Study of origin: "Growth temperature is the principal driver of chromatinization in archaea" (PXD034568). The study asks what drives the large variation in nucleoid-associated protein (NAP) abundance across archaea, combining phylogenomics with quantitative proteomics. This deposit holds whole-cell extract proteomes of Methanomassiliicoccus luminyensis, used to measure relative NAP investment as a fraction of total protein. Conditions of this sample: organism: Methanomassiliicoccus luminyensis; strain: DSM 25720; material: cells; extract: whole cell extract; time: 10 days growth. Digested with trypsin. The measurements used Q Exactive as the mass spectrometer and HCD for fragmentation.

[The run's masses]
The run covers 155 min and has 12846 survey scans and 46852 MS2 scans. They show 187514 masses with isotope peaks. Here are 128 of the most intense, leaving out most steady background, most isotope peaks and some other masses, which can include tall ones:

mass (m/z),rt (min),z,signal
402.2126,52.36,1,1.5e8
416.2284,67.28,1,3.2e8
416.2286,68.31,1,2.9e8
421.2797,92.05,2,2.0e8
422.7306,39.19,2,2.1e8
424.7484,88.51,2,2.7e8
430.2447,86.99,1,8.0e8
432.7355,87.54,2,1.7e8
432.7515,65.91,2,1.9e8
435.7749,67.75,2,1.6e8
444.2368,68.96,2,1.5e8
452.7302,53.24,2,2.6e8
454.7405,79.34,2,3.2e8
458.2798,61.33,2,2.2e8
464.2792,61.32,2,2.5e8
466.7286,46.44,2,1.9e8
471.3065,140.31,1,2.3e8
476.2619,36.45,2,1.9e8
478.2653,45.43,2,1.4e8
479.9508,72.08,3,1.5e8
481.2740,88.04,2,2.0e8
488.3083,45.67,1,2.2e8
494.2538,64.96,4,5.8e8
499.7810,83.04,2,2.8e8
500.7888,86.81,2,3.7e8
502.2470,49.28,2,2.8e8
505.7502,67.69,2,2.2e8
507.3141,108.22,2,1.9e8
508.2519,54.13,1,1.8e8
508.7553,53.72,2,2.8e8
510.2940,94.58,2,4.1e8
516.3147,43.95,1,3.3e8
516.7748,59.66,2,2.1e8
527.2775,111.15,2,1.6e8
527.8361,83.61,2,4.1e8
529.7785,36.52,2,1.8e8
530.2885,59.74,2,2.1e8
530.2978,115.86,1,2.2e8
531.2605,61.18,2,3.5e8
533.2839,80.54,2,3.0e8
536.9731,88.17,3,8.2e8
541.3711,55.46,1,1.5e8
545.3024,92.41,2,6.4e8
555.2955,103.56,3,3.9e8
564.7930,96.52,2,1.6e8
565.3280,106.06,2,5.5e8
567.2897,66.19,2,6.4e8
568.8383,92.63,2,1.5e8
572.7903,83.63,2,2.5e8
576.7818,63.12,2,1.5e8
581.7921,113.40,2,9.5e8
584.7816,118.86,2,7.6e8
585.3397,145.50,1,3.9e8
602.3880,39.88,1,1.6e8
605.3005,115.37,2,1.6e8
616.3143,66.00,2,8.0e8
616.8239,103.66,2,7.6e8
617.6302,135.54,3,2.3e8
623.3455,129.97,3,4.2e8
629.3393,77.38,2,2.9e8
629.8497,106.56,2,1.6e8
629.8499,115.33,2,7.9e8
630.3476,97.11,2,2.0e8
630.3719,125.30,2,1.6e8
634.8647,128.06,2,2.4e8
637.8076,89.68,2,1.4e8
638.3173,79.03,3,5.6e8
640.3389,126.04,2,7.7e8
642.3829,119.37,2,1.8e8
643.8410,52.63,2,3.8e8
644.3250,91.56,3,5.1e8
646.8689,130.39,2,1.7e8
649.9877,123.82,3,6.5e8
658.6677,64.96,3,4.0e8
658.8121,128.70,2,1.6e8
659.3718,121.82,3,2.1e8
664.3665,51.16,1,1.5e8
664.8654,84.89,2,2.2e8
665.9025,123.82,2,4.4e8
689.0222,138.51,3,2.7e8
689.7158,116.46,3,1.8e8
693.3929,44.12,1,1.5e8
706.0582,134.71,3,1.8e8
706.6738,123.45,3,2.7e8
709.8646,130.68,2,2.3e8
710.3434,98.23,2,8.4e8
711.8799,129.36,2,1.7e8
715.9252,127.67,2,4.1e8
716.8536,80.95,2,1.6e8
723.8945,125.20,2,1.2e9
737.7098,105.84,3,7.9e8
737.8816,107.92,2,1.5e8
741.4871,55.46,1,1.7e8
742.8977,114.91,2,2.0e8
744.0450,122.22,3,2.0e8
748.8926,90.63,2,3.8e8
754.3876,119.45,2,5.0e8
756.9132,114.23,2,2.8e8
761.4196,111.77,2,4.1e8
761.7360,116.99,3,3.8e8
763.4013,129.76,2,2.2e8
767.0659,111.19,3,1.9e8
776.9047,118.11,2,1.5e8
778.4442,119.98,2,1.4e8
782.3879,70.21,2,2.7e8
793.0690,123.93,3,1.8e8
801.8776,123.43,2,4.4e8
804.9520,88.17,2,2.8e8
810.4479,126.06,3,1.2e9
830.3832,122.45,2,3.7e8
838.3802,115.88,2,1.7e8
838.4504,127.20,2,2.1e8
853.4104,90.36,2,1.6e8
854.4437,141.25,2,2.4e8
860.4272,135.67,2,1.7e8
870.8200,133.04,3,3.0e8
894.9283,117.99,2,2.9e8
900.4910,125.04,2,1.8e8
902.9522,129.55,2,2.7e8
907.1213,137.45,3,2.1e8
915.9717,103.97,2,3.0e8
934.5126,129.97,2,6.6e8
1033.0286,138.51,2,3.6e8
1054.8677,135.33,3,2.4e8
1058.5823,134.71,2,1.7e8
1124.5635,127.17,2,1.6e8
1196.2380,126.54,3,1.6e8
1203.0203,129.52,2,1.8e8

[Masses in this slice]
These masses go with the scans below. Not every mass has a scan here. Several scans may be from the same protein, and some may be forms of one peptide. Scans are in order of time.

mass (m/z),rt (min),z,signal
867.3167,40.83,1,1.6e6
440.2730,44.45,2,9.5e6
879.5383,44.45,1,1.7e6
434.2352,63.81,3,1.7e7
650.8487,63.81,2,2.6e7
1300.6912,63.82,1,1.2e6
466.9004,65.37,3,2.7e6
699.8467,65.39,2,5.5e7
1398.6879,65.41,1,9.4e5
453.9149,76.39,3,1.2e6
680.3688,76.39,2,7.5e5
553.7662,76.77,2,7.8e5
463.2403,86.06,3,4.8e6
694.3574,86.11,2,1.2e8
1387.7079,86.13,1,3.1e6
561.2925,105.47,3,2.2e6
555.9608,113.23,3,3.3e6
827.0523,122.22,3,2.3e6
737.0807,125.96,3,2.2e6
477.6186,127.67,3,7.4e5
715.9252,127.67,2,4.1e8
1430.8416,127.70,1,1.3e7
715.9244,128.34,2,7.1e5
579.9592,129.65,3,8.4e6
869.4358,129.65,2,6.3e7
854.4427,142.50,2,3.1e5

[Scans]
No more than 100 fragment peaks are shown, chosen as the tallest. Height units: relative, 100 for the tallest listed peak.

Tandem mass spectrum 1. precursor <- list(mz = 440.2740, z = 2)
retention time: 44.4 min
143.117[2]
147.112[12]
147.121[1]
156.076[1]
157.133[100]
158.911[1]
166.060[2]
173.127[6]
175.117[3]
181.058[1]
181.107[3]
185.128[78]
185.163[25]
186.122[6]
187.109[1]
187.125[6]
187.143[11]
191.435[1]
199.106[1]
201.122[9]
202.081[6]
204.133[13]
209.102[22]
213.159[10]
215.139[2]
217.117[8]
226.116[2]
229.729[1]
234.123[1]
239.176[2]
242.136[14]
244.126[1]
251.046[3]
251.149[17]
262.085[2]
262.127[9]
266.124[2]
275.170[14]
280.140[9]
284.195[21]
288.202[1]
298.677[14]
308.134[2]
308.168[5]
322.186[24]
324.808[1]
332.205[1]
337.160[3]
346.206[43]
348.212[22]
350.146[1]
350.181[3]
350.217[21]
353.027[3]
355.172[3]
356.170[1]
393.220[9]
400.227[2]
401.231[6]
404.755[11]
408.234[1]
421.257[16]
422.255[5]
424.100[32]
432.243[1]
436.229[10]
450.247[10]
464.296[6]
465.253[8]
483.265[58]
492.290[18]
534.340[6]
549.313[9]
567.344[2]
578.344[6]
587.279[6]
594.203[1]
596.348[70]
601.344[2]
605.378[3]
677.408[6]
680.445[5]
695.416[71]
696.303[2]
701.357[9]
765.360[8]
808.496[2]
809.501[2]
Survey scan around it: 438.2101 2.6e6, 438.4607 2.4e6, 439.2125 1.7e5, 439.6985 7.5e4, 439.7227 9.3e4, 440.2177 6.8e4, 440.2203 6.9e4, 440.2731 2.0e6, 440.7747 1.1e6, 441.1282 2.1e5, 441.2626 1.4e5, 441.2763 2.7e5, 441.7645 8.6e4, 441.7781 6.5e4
Candidates, best first:
  ALVLHAAGK [99%]
Assignments: {"147.112": "y1", "157.133": "a2", "181.107": "int. HA-CO", "185.128": "b2", "185.163": "int. LV-CO", "186.122": "y2-H2O", "187.109": "y2-NH3", "204.133": "y2", "209.102": "int. HA", "213.159": "int. LV", "242.136": "y5²⁺", "251.149": "int. LH", "275.170": "y3", "280.140": "int. HAA", "284.195": "b3", "298.677": "y6²⁺", "322.186": "int. LHA", "337.160": "int. HAAG", "346.206": "y4", "348.212": "y7²⁺", "350.217": "int. VLH", "393.220": "int. LHAA", "404.755": "y8²⁺", "483.265": "y5", "534.340": "b5", "596.348": "y6", "605.378": "b6", "695.416": "y7", "808.496": "y8", "809.501": "y8 13C"}

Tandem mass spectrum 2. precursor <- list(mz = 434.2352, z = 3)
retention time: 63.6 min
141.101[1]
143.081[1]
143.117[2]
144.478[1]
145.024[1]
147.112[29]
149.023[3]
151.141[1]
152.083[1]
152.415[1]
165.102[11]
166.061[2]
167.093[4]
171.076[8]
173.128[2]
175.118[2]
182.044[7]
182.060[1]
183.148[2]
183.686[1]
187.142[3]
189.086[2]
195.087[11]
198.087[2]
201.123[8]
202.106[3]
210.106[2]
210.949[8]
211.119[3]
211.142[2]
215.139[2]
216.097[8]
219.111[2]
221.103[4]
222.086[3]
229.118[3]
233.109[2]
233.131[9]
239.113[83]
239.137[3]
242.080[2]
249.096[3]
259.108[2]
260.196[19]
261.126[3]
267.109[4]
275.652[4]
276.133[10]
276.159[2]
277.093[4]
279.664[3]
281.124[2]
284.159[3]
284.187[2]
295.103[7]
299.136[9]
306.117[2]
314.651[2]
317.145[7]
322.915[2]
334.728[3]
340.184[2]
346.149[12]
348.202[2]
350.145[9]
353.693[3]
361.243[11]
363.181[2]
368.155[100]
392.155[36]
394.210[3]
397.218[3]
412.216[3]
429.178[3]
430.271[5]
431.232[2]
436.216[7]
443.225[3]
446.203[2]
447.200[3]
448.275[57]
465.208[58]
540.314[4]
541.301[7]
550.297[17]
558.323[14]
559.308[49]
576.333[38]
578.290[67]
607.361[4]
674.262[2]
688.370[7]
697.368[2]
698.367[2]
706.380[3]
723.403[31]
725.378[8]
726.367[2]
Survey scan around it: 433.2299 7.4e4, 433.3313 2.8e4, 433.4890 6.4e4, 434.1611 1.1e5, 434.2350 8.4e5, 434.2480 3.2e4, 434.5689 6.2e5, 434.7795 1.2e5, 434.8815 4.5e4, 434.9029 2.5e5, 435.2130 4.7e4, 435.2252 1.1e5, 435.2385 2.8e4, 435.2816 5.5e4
Candidates, best first:
  THEPLFQSTIK [99%]
Assignments: {"147.112": "y1", "171.076": "int. ST-H2O", "183.148": "int. PL-CO", "187.142": "int. TI-CO", "189.086": "int. ST", "198.087": "int. QS-H2O", "211.119": "a2", "211.142": "int. PL", "215.139": "int. TI", "216.097": "int. QS", "221.103": "b2-H2O", "233.109": "b4²⁺", "239.113": "b2", "249.096": "int. HE-H2O", "260.196": "y2", "267.109": "int. HE", "276.133": "int. FQ", "279.664": "y5-H2O²⁺", "299.136": "int. QST-H2O", "317.145": "int. QST", "340.184": "int. EPL", "350.145": "b3-H2O", "353.693": "y6-NH3²⁺", "361.243": "y3", "363.181": "b6²⁺", "368.155": "b3", "447.200": "b4-H2O", "448.275": "y4", "465.208": "b4", "550.297": "a5", "558.323": "y5-H2O", "559.308": "y5-NH3", "576.333": "y5", "578.290": "b5", "706.380": "y6-NH3", "723.403": "y6"}

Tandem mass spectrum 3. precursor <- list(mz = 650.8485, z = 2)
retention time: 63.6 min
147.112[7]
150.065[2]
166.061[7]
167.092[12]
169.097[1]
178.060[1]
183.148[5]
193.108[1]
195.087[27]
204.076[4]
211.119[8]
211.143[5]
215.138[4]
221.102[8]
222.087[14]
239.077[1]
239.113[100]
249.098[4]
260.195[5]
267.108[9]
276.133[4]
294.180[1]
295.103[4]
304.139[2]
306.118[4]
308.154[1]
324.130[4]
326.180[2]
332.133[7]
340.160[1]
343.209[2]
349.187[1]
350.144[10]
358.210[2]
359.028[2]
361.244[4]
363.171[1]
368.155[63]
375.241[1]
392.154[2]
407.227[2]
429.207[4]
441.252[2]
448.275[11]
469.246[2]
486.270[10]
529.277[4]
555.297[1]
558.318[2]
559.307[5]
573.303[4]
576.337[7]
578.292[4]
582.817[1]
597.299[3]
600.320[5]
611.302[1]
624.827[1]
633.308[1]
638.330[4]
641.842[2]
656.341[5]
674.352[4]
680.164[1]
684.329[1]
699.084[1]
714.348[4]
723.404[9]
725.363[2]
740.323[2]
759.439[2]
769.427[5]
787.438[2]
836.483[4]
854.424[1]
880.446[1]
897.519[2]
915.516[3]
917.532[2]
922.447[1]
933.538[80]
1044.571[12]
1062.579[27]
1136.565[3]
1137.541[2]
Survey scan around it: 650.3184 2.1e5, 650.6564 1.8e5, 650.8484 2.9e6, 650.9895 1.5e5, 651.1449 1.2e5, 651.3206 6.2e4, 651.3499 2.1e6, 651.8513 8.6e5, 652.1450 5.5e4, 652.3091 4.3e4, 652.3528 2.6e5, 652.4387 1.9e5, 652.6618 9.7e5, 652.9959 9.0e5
The same neutral mass as scan 2, in a different charge state and at about the same time. Recurring here: scan 2's b3, b5, y1, y2, y3, y4, y5 and y6.
Candidates, best first:
  THEPLFQSTIK [99%]
Assignments: {"147.112": "y1", "183.148": "int. PL-CO", "211.119": "a2", "211.143": "int. PL", "215.138": "int. TI", "221.102": "b2-H2O", "239.113": "b2", "249.098": "int. HE-H2O", "260.195": "y2", "267.108": "int. HE", "276.133": "int. FQ", "340.160": "a3", "350.144": "b3-H2O", "358.210": "int. PLF", "361.244": "y3", "368.155": "b3", "448.275": "y4", "486.270": "int. PLFQ", "558.318": "y5-H2O", "559.307": "y5-NH3", "573.303": "int. PLFQS", "576.337": "y5", "578.292": "b5", "600.320": "y10²⁺", "641.842": "precursor-H2O²⁺", "674.352": "int. PLFQST", "723.404": "y6", "725.363": "b6", "836.483": "y7", "915.516": "y8-H2O", "922.447": "b8-H2O", "933.538": "y8", "1044.571": "y9-H2O", "1062.579": "y9", "1136.565": "b10-H2O", "1137.541": "b10-NH3"}

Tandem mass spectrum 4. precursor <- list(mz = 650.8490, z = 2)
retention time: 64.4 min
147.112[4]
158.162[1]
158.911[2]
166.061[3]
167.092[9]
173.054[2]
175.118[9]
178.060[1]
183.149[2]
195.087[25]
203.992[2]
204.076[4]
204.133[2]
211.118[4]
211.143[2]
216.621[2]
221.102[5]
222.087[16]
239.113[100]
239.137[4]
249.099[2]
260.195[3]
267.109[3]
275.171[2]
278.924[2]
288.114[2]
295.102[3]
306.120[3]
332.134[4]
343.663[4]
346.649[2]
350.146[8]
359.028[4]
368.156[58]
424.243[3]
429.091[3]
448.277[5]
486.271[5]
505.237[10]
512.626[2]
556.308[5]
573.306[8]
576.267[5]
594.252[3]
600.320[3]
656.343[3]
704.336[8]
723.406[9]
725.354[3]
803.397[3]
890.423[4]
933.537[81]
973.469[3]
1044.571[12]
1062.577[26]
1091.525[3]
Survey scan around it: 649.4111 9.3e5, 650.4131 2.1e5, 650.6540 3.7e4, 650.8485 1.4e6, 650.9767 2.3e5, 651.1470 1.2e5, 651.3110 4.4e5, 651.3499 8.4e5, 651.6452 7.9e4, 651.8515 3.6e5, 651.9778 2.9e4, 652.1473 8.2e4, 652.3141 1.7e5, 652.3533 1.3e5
The same neutral mass as scan 2, in a different charge state. The peaks in common include that scan's b2, b3, y1, y2, y4 and y6.
Candidates, best first:
  THEPLFQSTIK [99%]
Assignments: {"147.112": "y1", "183.149": "int. PL-CO", "211.118": "a2", "211.143": "int. PL", "221.102": "b2-H2O", "239.113": "b2", "249.099": "int. HE-H2O", "260.195": "y2", "267.109": "int. HE", "350.146": "b3-H2O", "368.156": "b3", "448.277": "y4", "486.271": "int. PLFQ", "600.320": "y10²⁺", "723.406": "y6", "725.354": "b6", "933.537": "y8", "1044.571": "y9-H2O", "1062.577": "y9"}

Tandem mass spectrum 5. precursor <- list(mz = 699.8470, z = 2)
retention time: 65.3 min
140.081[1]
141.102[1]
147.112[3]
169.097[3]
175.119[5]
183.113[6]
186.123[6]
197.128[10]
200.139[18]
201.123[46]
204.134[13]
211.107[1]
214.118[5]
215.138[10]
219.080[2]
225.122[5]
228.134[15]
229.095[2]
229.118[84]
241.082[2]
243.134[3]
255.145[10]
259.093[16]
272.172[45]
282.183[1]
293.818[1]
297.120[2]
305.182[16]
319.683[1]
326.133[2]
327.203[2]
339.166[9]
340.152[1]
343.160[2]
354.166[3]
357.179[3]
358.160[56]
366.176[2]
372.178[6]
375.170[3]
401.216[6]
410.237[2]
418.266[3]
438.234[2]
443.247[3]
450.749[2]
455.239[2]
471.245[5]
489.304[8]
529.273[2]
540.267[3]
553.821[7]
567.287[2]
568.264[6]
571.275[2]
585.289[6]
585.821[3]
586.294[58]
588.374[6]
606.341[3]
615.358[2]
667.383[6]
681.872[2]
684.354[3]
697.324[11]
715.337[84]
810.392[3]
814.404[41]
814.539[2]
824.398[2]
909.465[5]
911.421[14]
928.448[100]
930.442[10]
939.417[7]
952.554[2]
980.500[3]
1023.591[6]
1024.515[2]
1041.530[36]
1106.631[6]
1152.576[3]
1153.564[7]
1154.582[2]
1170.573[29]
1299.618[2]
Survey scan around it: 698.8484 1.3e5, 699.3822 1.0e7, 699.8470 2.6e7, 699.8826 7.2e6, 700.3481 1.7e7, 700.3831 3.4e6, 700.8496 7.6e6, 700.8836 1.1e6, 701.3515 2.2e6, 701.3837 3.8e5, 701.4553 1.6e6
Candidates, best first:
  VQEIDVEGQEPR [99%]
Assignments: {"175.119": "y1", "200.139": "a2", "211.107": "b2-NH3", "228.134": "b2", "255.145": "y2-NH3", "272.172": "y2", "339.166": "b3-H2O", "340.152": "b3-NH3", "357.179": "b3", "358.160": "int. EID", "401.216": "y3", "529.273": "y4", "568.264": "b5-NH3", "585.289": "b5", "586.294": "y5", "684.354": "b6", "697.324": "y6-H2O", "715.337": "y6", "814.404": "y7", "911.421": "y8-H2O", "1024.515": "y9-H2O", "1299.618": "y11"}

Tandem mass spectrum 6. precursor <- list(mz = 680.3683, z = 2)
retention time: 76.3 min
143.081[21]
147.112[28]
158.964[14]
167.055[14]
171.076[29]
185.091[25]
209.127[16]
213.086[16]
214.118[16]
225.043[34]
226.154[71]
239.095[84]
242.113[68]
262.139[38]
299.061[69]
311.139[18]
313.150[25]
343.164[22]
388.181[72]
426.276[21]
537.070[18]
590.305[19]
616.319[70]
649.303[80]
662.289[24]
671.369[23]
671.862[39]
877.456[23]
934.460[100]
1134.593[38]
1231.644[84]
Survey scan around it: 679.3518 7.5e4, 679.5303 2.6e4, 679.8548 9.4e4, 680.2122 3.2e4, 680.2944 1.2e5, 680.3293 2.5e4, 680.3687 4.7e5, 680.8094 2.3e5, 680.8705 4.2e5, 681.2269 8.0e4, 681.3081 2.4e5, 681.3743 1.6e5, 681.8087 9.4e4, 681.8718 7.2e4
Candidates, best first:
  KPSIGGVMSQLDK [99%]
Assignments: {"147.112": "y1", "185.091": "int. PS", "209.127": "b2-NH3", "214.118": "int. GGV", "226.154": "b2", "262.139": "y2", "426.276": "b4", "590.305": "y5", "616.319": "y12²⁺", "671.369": "precursor-H2O²⁺", "671.862": "precursor-NH3²⁺", "877.456": "y8", "934.460": "y9", "1134.593": "y11", "1231.644": "y12"}

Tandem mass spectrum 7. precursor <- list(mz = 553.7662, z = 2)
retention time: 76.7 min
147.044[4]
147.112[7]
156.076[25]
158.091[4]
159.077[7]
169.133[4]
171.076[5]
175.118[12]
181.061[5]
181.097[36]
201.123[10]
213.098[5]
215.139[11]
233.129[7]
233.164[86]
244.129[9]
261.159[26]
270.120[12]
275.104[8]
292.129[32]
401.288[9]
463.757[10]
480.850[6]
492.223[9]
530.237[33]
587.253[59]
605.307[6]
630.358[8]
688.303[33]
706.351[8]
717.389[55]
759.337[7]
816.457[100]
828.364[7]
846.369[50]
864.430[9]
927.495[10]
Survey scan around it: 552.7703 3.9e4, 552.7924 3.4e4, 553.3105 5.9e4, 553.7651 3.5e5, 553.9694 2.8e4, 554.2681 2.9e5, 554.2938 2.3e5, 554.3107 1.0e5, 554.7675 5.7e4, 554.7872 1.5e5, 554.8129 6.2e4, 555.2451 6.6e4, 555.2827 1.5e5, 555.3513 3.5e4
Candidates, best first:
  FLSATGPYGGH [99%]
Assignments: {"156.076": "y1", "159.077": "int. SA", "201.123": "int. LS", "213.098": "y2", "233.164": "a2", "261.159": "b2", "270.120": "y3", "530.237": "y5", "587.253": "y6", "688.303": "y7", "759.337": "y8", "828.364": "y9-H2O", "846.369": "y9"}

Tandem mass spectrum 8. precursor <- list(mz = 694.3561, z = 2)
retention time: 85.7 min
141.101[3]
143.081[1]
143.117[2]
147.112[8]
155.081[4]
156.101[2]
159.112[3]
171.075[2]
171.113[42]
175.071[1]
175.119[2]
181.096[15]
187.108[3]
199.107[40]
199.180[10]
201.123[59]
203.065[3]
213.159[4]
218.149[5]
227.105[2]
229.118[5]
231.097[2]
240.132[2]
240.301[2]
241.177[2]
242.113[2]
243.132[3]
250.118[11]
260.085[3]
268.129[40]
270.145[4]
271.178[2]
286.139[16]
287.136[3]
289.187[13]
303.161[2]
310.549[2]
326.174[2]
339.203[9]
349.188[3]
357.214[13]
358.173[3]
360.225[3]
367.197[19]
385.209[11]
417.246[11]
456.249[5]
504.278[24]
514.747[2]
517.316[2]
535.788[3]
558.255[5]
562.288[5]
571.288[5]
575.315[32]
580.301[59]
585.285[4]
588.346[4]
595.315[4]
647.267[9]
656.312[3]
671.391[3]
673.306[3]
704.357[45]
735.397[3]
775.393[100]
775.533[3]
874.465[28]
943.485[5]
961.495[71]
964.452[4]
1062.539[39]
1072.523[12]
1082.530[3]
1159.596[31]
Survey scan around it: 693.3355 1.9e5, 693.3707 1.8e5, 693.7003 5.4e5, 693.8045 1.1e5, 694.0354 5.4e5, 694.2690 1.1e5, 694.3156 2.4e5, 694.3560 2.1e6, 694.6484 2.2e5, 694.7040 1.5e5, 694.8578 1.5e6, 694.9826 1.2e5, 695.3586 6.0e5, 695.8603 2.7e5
Candidates, best first:
  DIPTSVAEASGAAAK [99%]
Assignments: {"143.081": "int. AA", "143.117": "int. VA-CO", "147.112": "y1", "159.112": "int. SV-CO", "171.113": "int. VA", "181.096": "int. PT-H2O", "187.108": "int. SV", "199.107": "int. PT", "201.123": "a2", "218.149": "y2", "229.118": "b2", "268.129": "int. PTS-H2O", "271.178": "y3-H2O", "286.139": "int. PTS", "287.136": "int. ASGA", "289.187": "y3", "326.174": "b3", "360.225": "y4", "385.209": "int. PTSV", "417.246": "y5", "456.249": "int. PTSVA", "504.278": "y6", "575.315": "y7", "580.301": "y13²⁺", "585.285": "int. PTSVAE", "704.357": "y8", "775.393": "y9", "874.465": "y10", "943.485": "y11-H2O", "961.495": "y11", "1062.539": "y12", "1159.596": "y13"}

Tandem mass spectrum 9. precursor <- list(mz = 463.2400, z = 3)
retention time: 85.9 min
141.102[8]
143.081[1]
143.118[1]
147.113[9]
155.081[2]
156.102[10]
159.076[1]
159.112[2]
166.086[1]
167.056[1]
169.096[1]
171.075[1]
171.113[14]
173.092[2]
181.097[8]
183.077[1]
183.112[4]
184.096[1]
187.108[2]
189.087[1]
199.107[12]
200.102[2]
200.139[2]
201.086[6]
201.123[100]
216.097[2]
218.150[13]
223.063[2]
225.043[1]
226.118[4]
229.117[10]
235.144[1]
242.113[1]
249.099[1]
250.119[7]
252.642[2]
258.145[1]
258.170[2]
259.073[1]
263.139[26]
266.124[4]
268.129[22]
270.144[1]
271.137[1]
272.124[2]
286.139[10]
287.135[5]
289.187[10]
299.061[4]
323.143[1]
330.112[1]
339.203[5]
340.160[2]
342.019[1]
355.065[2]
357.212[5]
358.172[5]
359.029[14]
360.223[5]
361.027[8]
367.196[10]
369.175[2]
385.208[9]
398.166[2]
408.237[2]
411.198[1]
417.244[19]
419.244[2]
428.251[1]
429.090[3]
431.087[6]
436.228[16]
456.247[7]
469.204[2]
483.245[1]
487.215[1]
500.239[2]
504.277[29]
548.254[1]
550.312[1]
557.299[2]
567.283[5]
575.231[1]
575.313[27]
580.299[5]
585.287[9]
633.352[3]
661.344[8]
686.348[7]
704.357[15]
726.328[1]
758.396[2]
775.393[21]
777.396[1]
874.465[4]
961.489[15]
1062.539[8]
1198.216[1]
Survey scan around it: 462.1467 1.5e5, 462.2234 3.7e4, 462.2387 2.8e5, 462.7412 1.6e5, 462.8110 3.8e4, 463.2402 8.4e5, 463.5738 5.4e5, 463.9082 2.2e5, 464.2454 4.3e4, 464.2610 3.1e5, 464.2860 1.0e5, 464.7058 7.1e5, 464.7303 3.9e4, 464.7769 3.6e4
Same neutral mass as scan 8, in a different charge state and at about the same time. Shared peaks include that scan's y6, y7, y8, y9, y10, y11, y12 and y13²⁺.
Candidates, best first:
  DIPTSVAEASGAAAK [99%]
Assignments: {"143.081": "int. AA", "143.118": "int. VA-CO", "147.113": "y1", "159.076": "int. AS", "159.112": "int. SV-CO", "169.096": "int. SV-H2O", "171.075": "int. TS-H2O", "171.113": "int. VA", "173.092": "int. AE-CO", "181.097": "int. PT-H2O", "183.077": "int. AE-H2O", "187.108": "int. SV", "189.087": "int. TS", "199.107": "int. PT", "200.102": "int. GAA", "200.139": "y2-H2O", "201.086": "int. AE", "201.123": "a2", "216.097": "int. ASG", "218.150": "y2", "229.117": "b2", "252.642": "y6²⁺", "258.145": "int. SVA", "268.129": "int. PTS-H2O", "271.137": "int. GAAA", "272.124": "int. AEA", "286.139": "int. PTS", "287.135": "int. ASGA", "289.187": "y3", "360.223": "y4", "385.208": "int. PTSV", "417.244": "y5", "456.247": "int. PTSVA", "504.277": "y6", "557.299": "y7-H2O", "575.313": "y7", "580.299": "y13²⁺", "585.287": "int. PTSVAE", "686.348": "y8-H2O", "704.357": "y8", "775.393": "y9", "874.465": "y10", "961.489": "y11", "1062.539": "y12"}

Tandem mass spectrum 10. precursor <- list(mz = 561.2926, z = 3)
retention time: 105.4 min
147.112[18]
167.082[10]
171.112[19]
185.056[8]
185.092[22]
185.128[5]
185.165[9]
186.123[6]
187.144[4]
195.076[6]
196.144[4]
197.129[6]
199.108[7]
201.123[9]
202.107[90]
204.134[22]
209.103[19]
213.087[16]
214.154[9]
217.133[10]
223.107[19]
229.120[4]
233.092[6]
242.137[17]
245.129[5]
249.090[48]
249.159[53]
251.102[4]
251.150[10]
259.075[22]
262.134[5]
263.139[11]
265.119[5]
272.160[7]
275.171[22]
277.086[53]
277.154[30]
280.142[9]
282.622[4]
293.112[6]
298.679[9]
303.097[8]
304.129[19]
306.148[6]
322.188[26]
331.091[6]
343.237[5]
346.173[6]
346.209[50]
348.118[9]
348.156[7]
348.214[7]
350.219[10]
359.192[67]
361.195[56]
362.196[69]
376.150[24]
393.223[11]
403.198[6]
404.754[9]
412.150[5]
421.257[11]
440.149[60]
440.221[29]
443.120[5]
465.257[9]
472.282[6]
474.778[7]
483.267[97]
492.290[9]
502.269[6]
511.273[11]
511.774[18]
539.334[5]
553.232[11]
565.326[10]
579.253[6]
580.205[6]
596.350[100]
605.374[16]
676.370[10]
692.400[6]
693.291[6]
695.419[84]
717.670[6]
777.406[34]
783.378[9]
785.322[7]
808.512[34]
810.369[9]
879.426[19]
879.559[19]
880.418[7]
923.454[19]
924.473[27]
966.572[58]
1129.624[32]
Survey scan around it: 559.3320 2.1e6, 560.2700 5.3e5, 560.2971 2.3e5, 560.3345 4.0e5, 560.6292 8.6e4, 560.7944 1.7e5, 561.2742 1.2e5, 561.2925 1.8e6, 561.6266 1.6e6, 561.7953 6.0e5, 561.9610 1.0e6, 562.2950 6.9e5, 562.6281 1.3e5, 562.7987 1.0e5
Compared with scan 1, this peptide measures about 802.32 Da heavier. Recurring here: scan 1's y5, y5²⁺, y6, y6²⁺, y7, y7²⁺, y8 and y8²⁺.
Candidates, best first:
  M(+15.99)EYIYSALVLHAAGK [99%]
Assignments: {"147.112": "y1", "185.128": "int. AL", "186.123": "y2-H2O", "204.134": "y2", "209.103": "int. HA", "213.087": "b2-CH4SO", "223.107": "int. YS-CO", "233.092": "int. YS-H2O", "242.137": "y5²⁺", "249.090": "a2", "249.159": "int. YI-CO", "251.102": "int. YS", "251.150": "int. LH", "259.075": "b2-H2O", "265.119": "int. EY-CO", "272.160": "int. SAL", "275.171": "y3", "277.086": "b2", "277.154": "int. YI", "280.142": "int. HAA", "293.112": "int. EY", "298.679": "y6²⁺", "322.188": "int. LHA", "346.209": "y4", "348.214": "y7²⁺", "350.219": "int. VLH", "376.150": "b3-CH4SO", "393.223": "int. LHAA", "404.754": "y8²⁺", "412.150": "a3", "421.257": "int. VLHA", "440.149": "b3", "474.778": "y10-H2O²⁺", "483.267": "y5", "553.232": "b4", "565.326": "y11²⁺", "596.350": "y6", "695.419": "y7", "785.322": "b6-H2O", "808.512": "y8", "810.369": "b7-CH4SO", "923.454": "b8-CH4SO", "966.572": "y10", "1129.624": "y11"}

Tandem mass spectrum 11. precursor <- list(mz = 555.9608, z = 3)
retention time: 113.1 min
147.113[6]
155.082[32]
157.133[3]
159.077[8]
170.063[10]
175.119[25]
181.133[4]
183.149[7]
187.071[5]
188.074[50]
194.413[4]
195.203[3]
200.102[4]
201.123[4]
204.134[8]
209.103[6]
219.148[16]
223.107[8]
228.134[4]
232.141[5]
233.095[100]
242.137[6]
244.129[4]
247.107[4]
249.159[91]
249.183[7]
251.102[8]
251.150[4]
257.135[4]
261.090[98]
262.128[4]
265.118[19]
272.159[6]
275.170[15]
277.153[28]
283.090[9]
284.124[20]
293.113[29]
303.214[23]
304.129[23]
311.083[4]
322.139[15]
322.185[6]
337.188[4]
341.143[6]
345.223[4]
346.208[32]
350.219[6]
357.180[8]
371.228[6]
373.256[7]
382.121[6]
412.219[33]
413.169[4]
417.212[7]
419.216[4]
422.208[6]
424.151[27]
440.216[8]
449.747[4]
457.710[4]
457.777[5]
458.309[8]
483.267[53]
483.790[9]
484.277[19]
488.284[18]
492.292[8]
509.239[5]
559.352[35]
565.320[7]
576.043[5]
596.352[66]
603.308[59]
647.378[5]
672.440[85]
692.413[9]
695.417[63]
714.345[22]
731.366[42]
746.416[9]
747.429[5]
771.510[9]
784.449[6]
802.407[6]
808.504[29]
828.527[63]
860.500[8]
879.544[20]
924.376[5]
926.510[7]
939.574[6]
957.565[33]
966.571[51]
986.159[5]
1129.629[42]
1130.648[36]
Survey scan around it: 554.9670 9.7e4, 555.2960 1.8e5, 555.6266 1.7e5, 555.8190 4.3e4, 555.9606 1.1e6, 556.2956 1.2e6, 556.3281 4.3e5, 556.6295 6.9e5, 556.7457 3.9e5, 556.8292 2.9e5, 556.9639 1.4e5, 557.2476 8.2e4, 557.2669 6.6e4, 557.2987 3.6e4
Compared with scan 10, the neutral mass is about 16.00 Da lighter. The peaks in common include scan 10's y5, y5²⁺, y6, y7, y8, y10, y11 and y11²⁺. Shifted by that mass: that scan's b2 to 261.090, b3 to 424.151.
Candidates, best first:
  MEYIYSALVLHAAGK [99%]
Assignments: {"147.113": "y1", "200.102": "int. AAG", "204.134": "y2", "233.095": "a2", "242.137": "y5²⁺", "261.090": "b2", "272.159": "int. SAL", "275.170": "y3", "304.129": "int. YSA-H2O", "322.139": "int. YSA", "322.185": "int. LHA", "346.208": "y4", "350.219": "int. VLH", "371.228": "int. SALV", "424.151": "b3", "440.216": "int. YIY", "483.267": "y5", "483.790": "y10²⁺", "565.320": "y11²⁺", "596.352": "y6", "695.417": "y7", "808.504": "y8", "879.544": "y9", "966.571": "y10", "1129.629": "y11"}

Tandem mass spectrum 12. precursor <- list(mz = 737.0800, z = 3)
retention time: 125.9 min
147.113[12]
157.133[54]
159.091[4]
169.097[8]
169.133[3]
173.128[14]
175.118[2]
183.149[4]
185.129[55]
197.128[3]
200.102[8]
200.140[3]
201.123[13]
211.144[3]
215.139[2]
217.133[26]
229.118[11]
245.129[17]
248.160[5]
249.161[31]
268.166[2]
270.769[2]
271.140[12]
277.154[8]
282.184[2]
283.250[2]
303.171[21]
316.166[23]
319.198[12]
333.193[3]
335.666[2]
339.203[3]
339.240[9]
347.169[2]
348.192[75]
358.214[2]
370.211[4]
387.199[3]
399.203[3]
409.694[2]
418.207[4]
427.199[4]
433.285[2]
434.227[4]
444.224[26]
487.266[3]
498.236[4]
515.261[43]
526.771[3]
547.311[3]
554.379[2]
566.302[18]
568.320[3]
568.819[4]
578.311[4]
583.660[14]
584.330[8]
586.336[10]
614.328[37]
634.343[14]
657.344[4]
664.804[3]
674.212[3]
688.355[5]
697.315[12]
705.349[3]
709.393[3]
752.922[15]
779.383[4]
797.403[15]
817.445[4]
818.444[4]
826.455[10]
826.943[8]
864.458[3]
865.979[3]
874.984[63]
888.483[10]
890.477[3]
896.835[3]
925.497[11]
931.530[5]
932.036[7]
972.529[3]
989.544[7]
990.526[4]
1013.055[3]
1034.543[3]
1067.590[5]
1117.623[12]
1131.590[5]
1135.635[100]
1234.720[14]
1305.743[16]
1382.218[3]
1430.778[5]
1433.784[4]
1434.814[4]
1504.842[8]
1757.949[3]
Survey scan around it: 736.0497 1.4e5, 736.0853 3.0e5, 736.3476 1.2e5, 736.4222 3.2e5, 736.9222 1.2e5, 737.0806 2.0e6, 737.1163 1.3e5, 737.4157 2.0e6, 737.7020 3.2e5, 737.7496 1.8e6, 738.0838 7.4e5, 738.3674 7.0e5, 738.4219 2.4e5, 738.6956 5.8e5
Candidates, best first:
  AIYIPFAQAVPLKYSIDATK [99%]
Assignments: {"147.113": "y1", "157.133": "a2", "169.133": "int. VP-CO", "173.128": "int. SI-CO", "183.149": "int. IP-CO", "185.129": "b2", "197.128": "int. VP", "200.102": "int. AQ", "201.123": "int. SI", "211.144": "int. IP", "217.133": "int. PF-CO", "229.118": "int. ID", "245.129": "int. PF", "248.160": "y2", "249.161": "int. IY-CO", "268.166": "int. AVP", "271.140": "int. AQA", "277.154": "int. IY", "316.166": "int. PFA", "319.198": "y3", "339.240": "int. PLK", "347.169": "int. FAQ", "348.192": "b3", "358.214": "int. IPF", "370.211": "int. AQAV", "399.203": "y7²⁺", "418.207": "int. FAQA", "434.227": "y4", "444.224": "int. PFAQ", "515.261": "int. PFAQA", "547.311": "y5", "568.320": "y10²⁺", "614.328": "int. PFAQAV", "634.343": "y6", "752.922": "y14²⁺", "797.403": "y7", "817.445": "y15-H2O²⁺", "826.455": "y15²⁺", "865.979": "y16-H2O²⁺", "874.984": "y16²⁺", "925.497": "y8", "931.530": "y17²⁺", "932.036": "y17²⁺ 13C", "972.529": "b18-H2O²⁺", "1013.055": "y18²⁺", "1117.623": "y10-H2O", "1135.635": "y10", "1305.743": "y12", "1433.784": "y13", "1504.842": "y14"}

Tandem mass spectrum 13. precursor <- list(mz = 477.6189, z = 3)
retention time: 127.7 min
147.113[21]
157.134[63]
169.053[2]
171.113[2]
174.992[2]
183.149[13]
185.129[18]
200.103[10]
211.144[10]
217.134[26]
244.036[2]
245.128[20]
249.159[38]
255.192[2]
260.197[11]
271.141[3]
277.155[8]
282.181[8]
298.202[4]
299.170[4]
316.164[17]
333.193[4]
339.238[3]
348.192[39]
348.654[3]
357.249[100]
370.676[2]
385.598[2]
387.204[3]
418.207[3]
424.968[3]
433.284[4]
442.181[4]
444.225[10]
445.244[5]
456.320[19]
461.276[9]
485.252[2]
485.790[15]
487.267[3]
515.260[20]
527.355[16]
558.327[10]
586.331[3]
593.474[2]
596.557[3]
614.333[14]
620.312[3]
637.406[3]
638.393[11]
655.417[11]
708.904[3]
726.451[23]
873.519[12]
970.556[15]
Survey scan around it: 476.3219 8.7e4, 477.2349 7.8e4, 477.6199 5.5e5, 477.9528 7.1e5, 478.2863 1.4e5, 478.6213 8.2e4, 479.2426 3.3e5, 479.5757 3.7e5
Relative to scan 12, this peptide measures about 778.38 Da lighter. The peaks in common include scan 12's b2, b3 and y1. Shifted by that mass, divided by the ion's charge: scan 12's y10 to 357.249 (y3 here), y12 to 527.355 (y5 here), y13 to 655.417 (y6 here), y14 to 726.451 (y7 here), y16²⁺ to 485.790 (y9²⁺ here).
Candidates, best first:
  AIYIPFAQAVPLK [99%]
Assignments: {"147.113": "y1", "157.134": "a2", "171.113": "int. AV", "183.149": "int. IP-CO", "185.129": "b2", "200.103": "int. AQ", "211.144": "int. IP", "217.134": "int. PF-CO", "245.128": "int. PF", "249.159": "int. IY-CO", "260.197": "y2", "271.141": "int. AQA", "277.155": "int. IY", "299.170": "int. QAV", "316.164": "int. PFA", "339.238": "y3-H2O", "348.192": "b3", "357.249": "y3", "418.207": "int. FAQA", "433.284": "a4", "444.225": "int. PFAQ", "456.320": "y4", "461.276": "b4", "485.790": "y9²⁺", "515.260": "int. PFAQA", "527.355": "y5", "558.327": "b5", "614.333": "int. PFAQAV", "638.393": "y6-NH3", "655.417": "y6", "726.451": "y7", "873.519": "y8"}

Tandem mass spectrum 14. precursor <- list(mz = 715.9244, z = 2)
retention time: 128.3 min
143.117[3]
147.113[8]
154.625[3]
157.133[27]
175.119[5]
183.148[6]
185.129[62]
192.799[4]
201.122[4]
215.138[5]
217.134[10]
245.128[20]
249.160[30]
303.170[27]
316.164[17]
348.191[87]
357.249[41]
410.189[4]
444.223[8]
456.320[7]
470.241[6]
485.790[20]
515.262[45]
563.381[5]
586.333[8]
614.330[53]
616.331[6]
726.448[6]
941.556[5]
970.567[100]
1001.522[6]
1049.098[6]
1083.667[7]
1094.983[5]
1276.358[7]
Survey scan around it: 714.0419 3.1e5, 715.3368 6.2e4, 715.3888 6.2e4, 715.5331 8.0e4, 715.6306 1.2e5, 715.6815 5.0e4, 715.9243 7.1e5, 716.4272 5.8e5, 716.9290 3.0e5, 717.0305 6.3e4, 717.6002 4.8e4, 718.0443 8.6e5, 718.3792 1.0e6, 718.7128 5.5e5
Same neutral mass as scan 13, at another charge. Recurring here: that scan's b2, b3, y1, y3, y4, y7 and y9²⁺.
Candidates, best first:
  AIYIPFAQAVPLK [99%]
Assignments: {"147.113": "y1", "157.133": "a2", "185.129": "b2", "217.134": "int. PF-CO", "245.128": "int. PF", "316.164": "int. PFA", "348.191": "b3", "357.249": "y3", "444.223": "int. PFAQ", "456.320": "y4", "485.790": "y9²⁺", "515.262": "int. PFAQA", "614.330": "int. PFAQAV", "726.448": "y7", "970.567": "y9", "1083.667": "y10"}

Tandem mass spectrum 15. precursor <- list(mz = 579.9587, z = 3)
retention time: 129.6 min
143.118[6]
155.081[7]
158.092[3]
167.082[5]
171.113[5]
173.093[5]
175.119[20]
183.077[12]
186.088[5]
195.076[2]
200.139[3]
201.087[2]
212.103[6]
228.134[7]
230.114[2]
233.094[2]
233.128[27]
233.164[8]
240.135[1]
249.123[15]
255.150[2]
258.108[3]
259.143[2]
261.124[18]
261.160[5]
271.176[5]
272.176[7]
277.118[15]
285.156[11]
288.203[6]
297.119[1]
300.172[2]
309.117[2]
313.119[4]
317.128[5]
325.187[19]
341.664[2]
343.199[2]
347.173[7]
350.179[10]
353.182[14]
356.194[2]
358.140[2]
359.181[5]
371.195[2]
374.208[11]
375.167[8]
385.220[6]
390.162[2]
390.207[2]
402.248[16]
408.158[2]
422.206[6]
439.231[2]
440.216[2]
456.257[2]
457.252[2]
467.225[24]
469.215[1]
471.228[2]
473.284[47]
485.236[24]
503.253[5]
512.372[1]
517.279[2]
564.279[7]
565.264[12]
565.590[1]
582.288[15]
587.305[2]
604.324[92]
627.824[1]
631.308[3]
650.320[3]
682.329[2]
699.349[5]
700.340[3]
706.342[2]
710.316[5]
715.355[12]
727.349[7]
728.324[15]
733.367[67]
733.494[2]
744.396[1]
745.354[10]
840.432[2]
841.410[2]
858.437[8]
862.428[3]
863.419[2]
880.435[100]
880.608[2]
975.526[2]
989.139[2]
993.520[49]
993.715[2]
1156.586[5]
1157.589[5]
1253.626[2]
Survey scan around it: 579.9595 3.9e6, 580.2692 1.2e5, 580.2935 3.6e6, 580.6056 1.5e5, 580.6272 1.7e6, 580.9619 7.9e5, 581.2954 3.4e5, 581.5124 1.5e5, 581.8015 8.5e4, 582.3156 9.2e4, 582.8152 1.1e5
Candidates, best first:
  EAGLNPYLFEMANIR [99%]
Assignments: {"143.118": "int. GL-CO", "158.092": "y1-NH3", "171.113": "int. GL", "173.093": "a2", "175.119": "y1", "183.077": "b2-H2O", "186.088": "int. AN", "200.139": "int. LN-CO", "201.087": "b2", "212.103": "int. NP", "228.134": "int. LN", "230.114": "a3", "233.128": "int. PY-CO", "233.164": "int. LF-CO", "249.123": "int. FE-CO", "258.108": "b3", "261.124": "int. PY", "261.160": "int. LF", "271.176": "y2-NH3", "277.118": "int. FE", "285.156": "int. GLN", "288.203": "y2", "317.128": "int. MAN", "325.187": "int. LNP", "343.199": "a4", "353.182": "b4-H2O", "356.194": "int. AGLN", "371.195": "b4", "374.208": "int. PYL", "375.167": "int. NPY", "385.220": "y3-NH3", "402.248": "y3", "408.158": "int. FEM", "456.257": "y4-NH3", "467.225": "b5-H2O", "473.284": "y4", "485.236": "b5", "564.279": "b6-H2O", "565.264": "b6-NH3", "582.288": "b6", "604.324": "y5", "650.320": "int. PYLFE", "715.355": "y6-H2O", "728.324": "b7-NH3", "733.367": "y6", "745.354": "b7", "840.432": "b8-H2O", "841.410": "b8-NH3", "858.437": "b8", "862.428": "y7-H2O", "880.435": "y7", "993.520": "y8", "1156.586": "y9", "1157.589": "y9 13C", "1253.626": "y10"}

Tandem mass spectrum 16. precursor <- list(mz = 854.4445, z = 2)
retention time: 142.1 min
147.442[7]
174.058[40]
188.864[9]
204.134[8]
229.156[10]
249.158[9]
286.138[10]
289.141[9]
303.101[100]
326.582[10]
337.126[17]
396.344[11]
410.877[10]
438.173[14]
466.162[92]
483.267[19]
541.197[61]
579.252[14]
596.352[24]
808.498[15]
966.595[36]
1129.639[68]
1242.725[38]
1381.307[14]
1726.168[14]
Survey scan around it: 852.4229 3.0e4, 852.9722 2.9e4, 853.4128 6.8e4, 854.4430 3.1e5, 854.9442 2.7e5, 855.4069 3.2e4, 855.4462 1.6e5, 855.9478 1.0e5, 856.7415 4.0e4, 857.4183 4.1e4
Relative to scan 11, this peptide measures about 42.01 Da heavier. Shared peaks include that scan's y2, y5, y6, y8 and y11. Shifted by that mass: scan 11's b2 to 303.101, b3 to 466.162.
Candidates, best first:
  (+42.01)-MEYIYSALVLHAAGK [99%]
Assignments: {"174.058": "b1", "204.134": "y2", "303.101": "b2", "438.173": "a3", "466.162": "b3", "483.267": "y5", "579.252": "b4", "596.352": "y6", "808.498": "y8", "1129.639": "y11", "1242.725": "y12"}

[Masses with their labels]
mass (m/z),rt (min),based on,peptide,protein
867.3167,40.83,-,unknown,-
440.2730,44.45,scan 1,ALVLHAAGK,rpl12p
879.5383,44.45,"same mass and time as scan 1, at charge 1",ALVLHAAGK,rpl12p
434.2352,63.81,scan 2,THEPLFQSTIK,CoB--CoM heterodisulfide reductase iron-sulfur subunit A (R9T911)
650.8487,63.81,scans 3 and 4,THEPLFQSTIK,CoB--CoM heterodisulfide reductase iron-sulfur subunit A (R9T911)
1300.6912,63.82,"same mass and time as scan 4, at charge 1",THEPLFQSTIK,CoB--CoM heterodisulfide reductase iron-sulfur subunit A (R9T911)
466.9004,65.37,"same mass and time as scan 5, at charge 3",VQEIDVEGQEPR,CoB--CoM heterodisulfide reductase iron-sulfur subunit A (R9T911)
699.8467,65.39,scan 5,VQEIDVEGQEPR,CoB--CoM heterodisulfide reductase iron-sulfur subunit A (R9T911)
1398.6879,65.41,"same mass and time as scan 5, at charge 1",VQEIDVEGQEPR,CoB--CoM heterodisulfide reductase iron-sulfur subunit A (R9T911)
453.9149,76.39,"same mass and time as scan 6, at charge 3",KPSIGGVMSQLDK,CoB--CoM heterodisulfide reductase iron-sulfur subunit A (R9T911)
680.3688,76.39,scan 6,KPSIGGVMSQLDK,CoB--CoM heterodisulfide reductase iron-sulfur subunit A (R9T911)
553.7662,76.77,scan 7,FLSATGPYGGH,CoB--CoM heterodisulfide reductase iron-sulfur subunit A (R9T911)
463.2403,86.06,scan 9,DIPTSVAEASGAAAK,CoB--CoM heterodisulfide reductase iron-sulfur subunit A (R9T911)
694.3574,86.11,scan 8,DIPTSVAEASGAAAK,CoB--CoM heterodisulfide reductase iron-sulfur subunit A (R9T911)
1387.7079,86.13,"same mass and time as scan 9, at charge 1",DIPTSVAEASGAAAK,CoB--CoM heterodisulfide reductase iron-sulfur subunit A (R9T911)
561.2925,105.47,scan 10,M(+15.99)EYIYSALVLHAAGK,rpl12p
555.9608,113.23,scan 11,MEYIYSALVLHAAGK,rpl12p
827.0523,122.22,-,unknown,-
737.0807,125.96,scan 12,AIYIPFAQAVPLKYSIDATK,CoB--CoM heterodisulfide reductase iron-sulfur subunit A (R9T911)
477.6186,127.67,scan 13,AIYIPFAQAVPLK,CoB--CoM heterodisulfide reductase iron-sulfur subunit A (R9T911)
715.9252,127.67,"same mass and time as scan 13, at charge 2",AIYIPFAQAVPLK,CoB--CoM heterodisulfide reductase iron-sulfur subunit A (R9T911)
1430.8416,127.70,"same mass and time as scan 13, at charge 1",AIYIPFAQAVPLK,CoB--CoM heterodisulfide reductase iron-sulfur subunit A (R9T911)
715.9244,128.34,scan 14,AIYIPFAQAVPLK,CoB--CoM heterodisulfide reductase iron-sulfur subunit A (R9T911)
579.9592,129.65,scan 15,EAGLNPYLFEMANIR,CoB--CoM heterodisulfide reductase iron-sulfur subunit A (R9T911)
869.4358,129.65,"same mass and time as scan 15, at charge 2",EAGLNPYLFEMANIR,CoB--CoM heterodisulfide reductase iron-sulfur subunit A (R9T911)
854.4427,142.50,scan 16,(+42.01)-MEYIYSALVLHAAGK,rpl12p

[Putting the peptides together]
- Scans 1, 10, 11 and 16: 2 peptides of Large ribosomal subunit protein P1 (rpl12p, R9T4G7, Methanomassiliicoccus intestinalis). These scans cover residues 1-15 of its 102 residues.
- Scans 2, 3, 4, 5, 6, 7, 8, 9, 12, 13, 14 and 15: 8 peptides of CoB--CoM heterodisulfide reductase iron-sulfur subunit A (MMINT_04810, R9T911, Methanomassiliicoccus intestinalis). These scans cover residues 37-49, 135-154, 225-235, 412-426, 443-454 and 524-549 of its 1007 residues.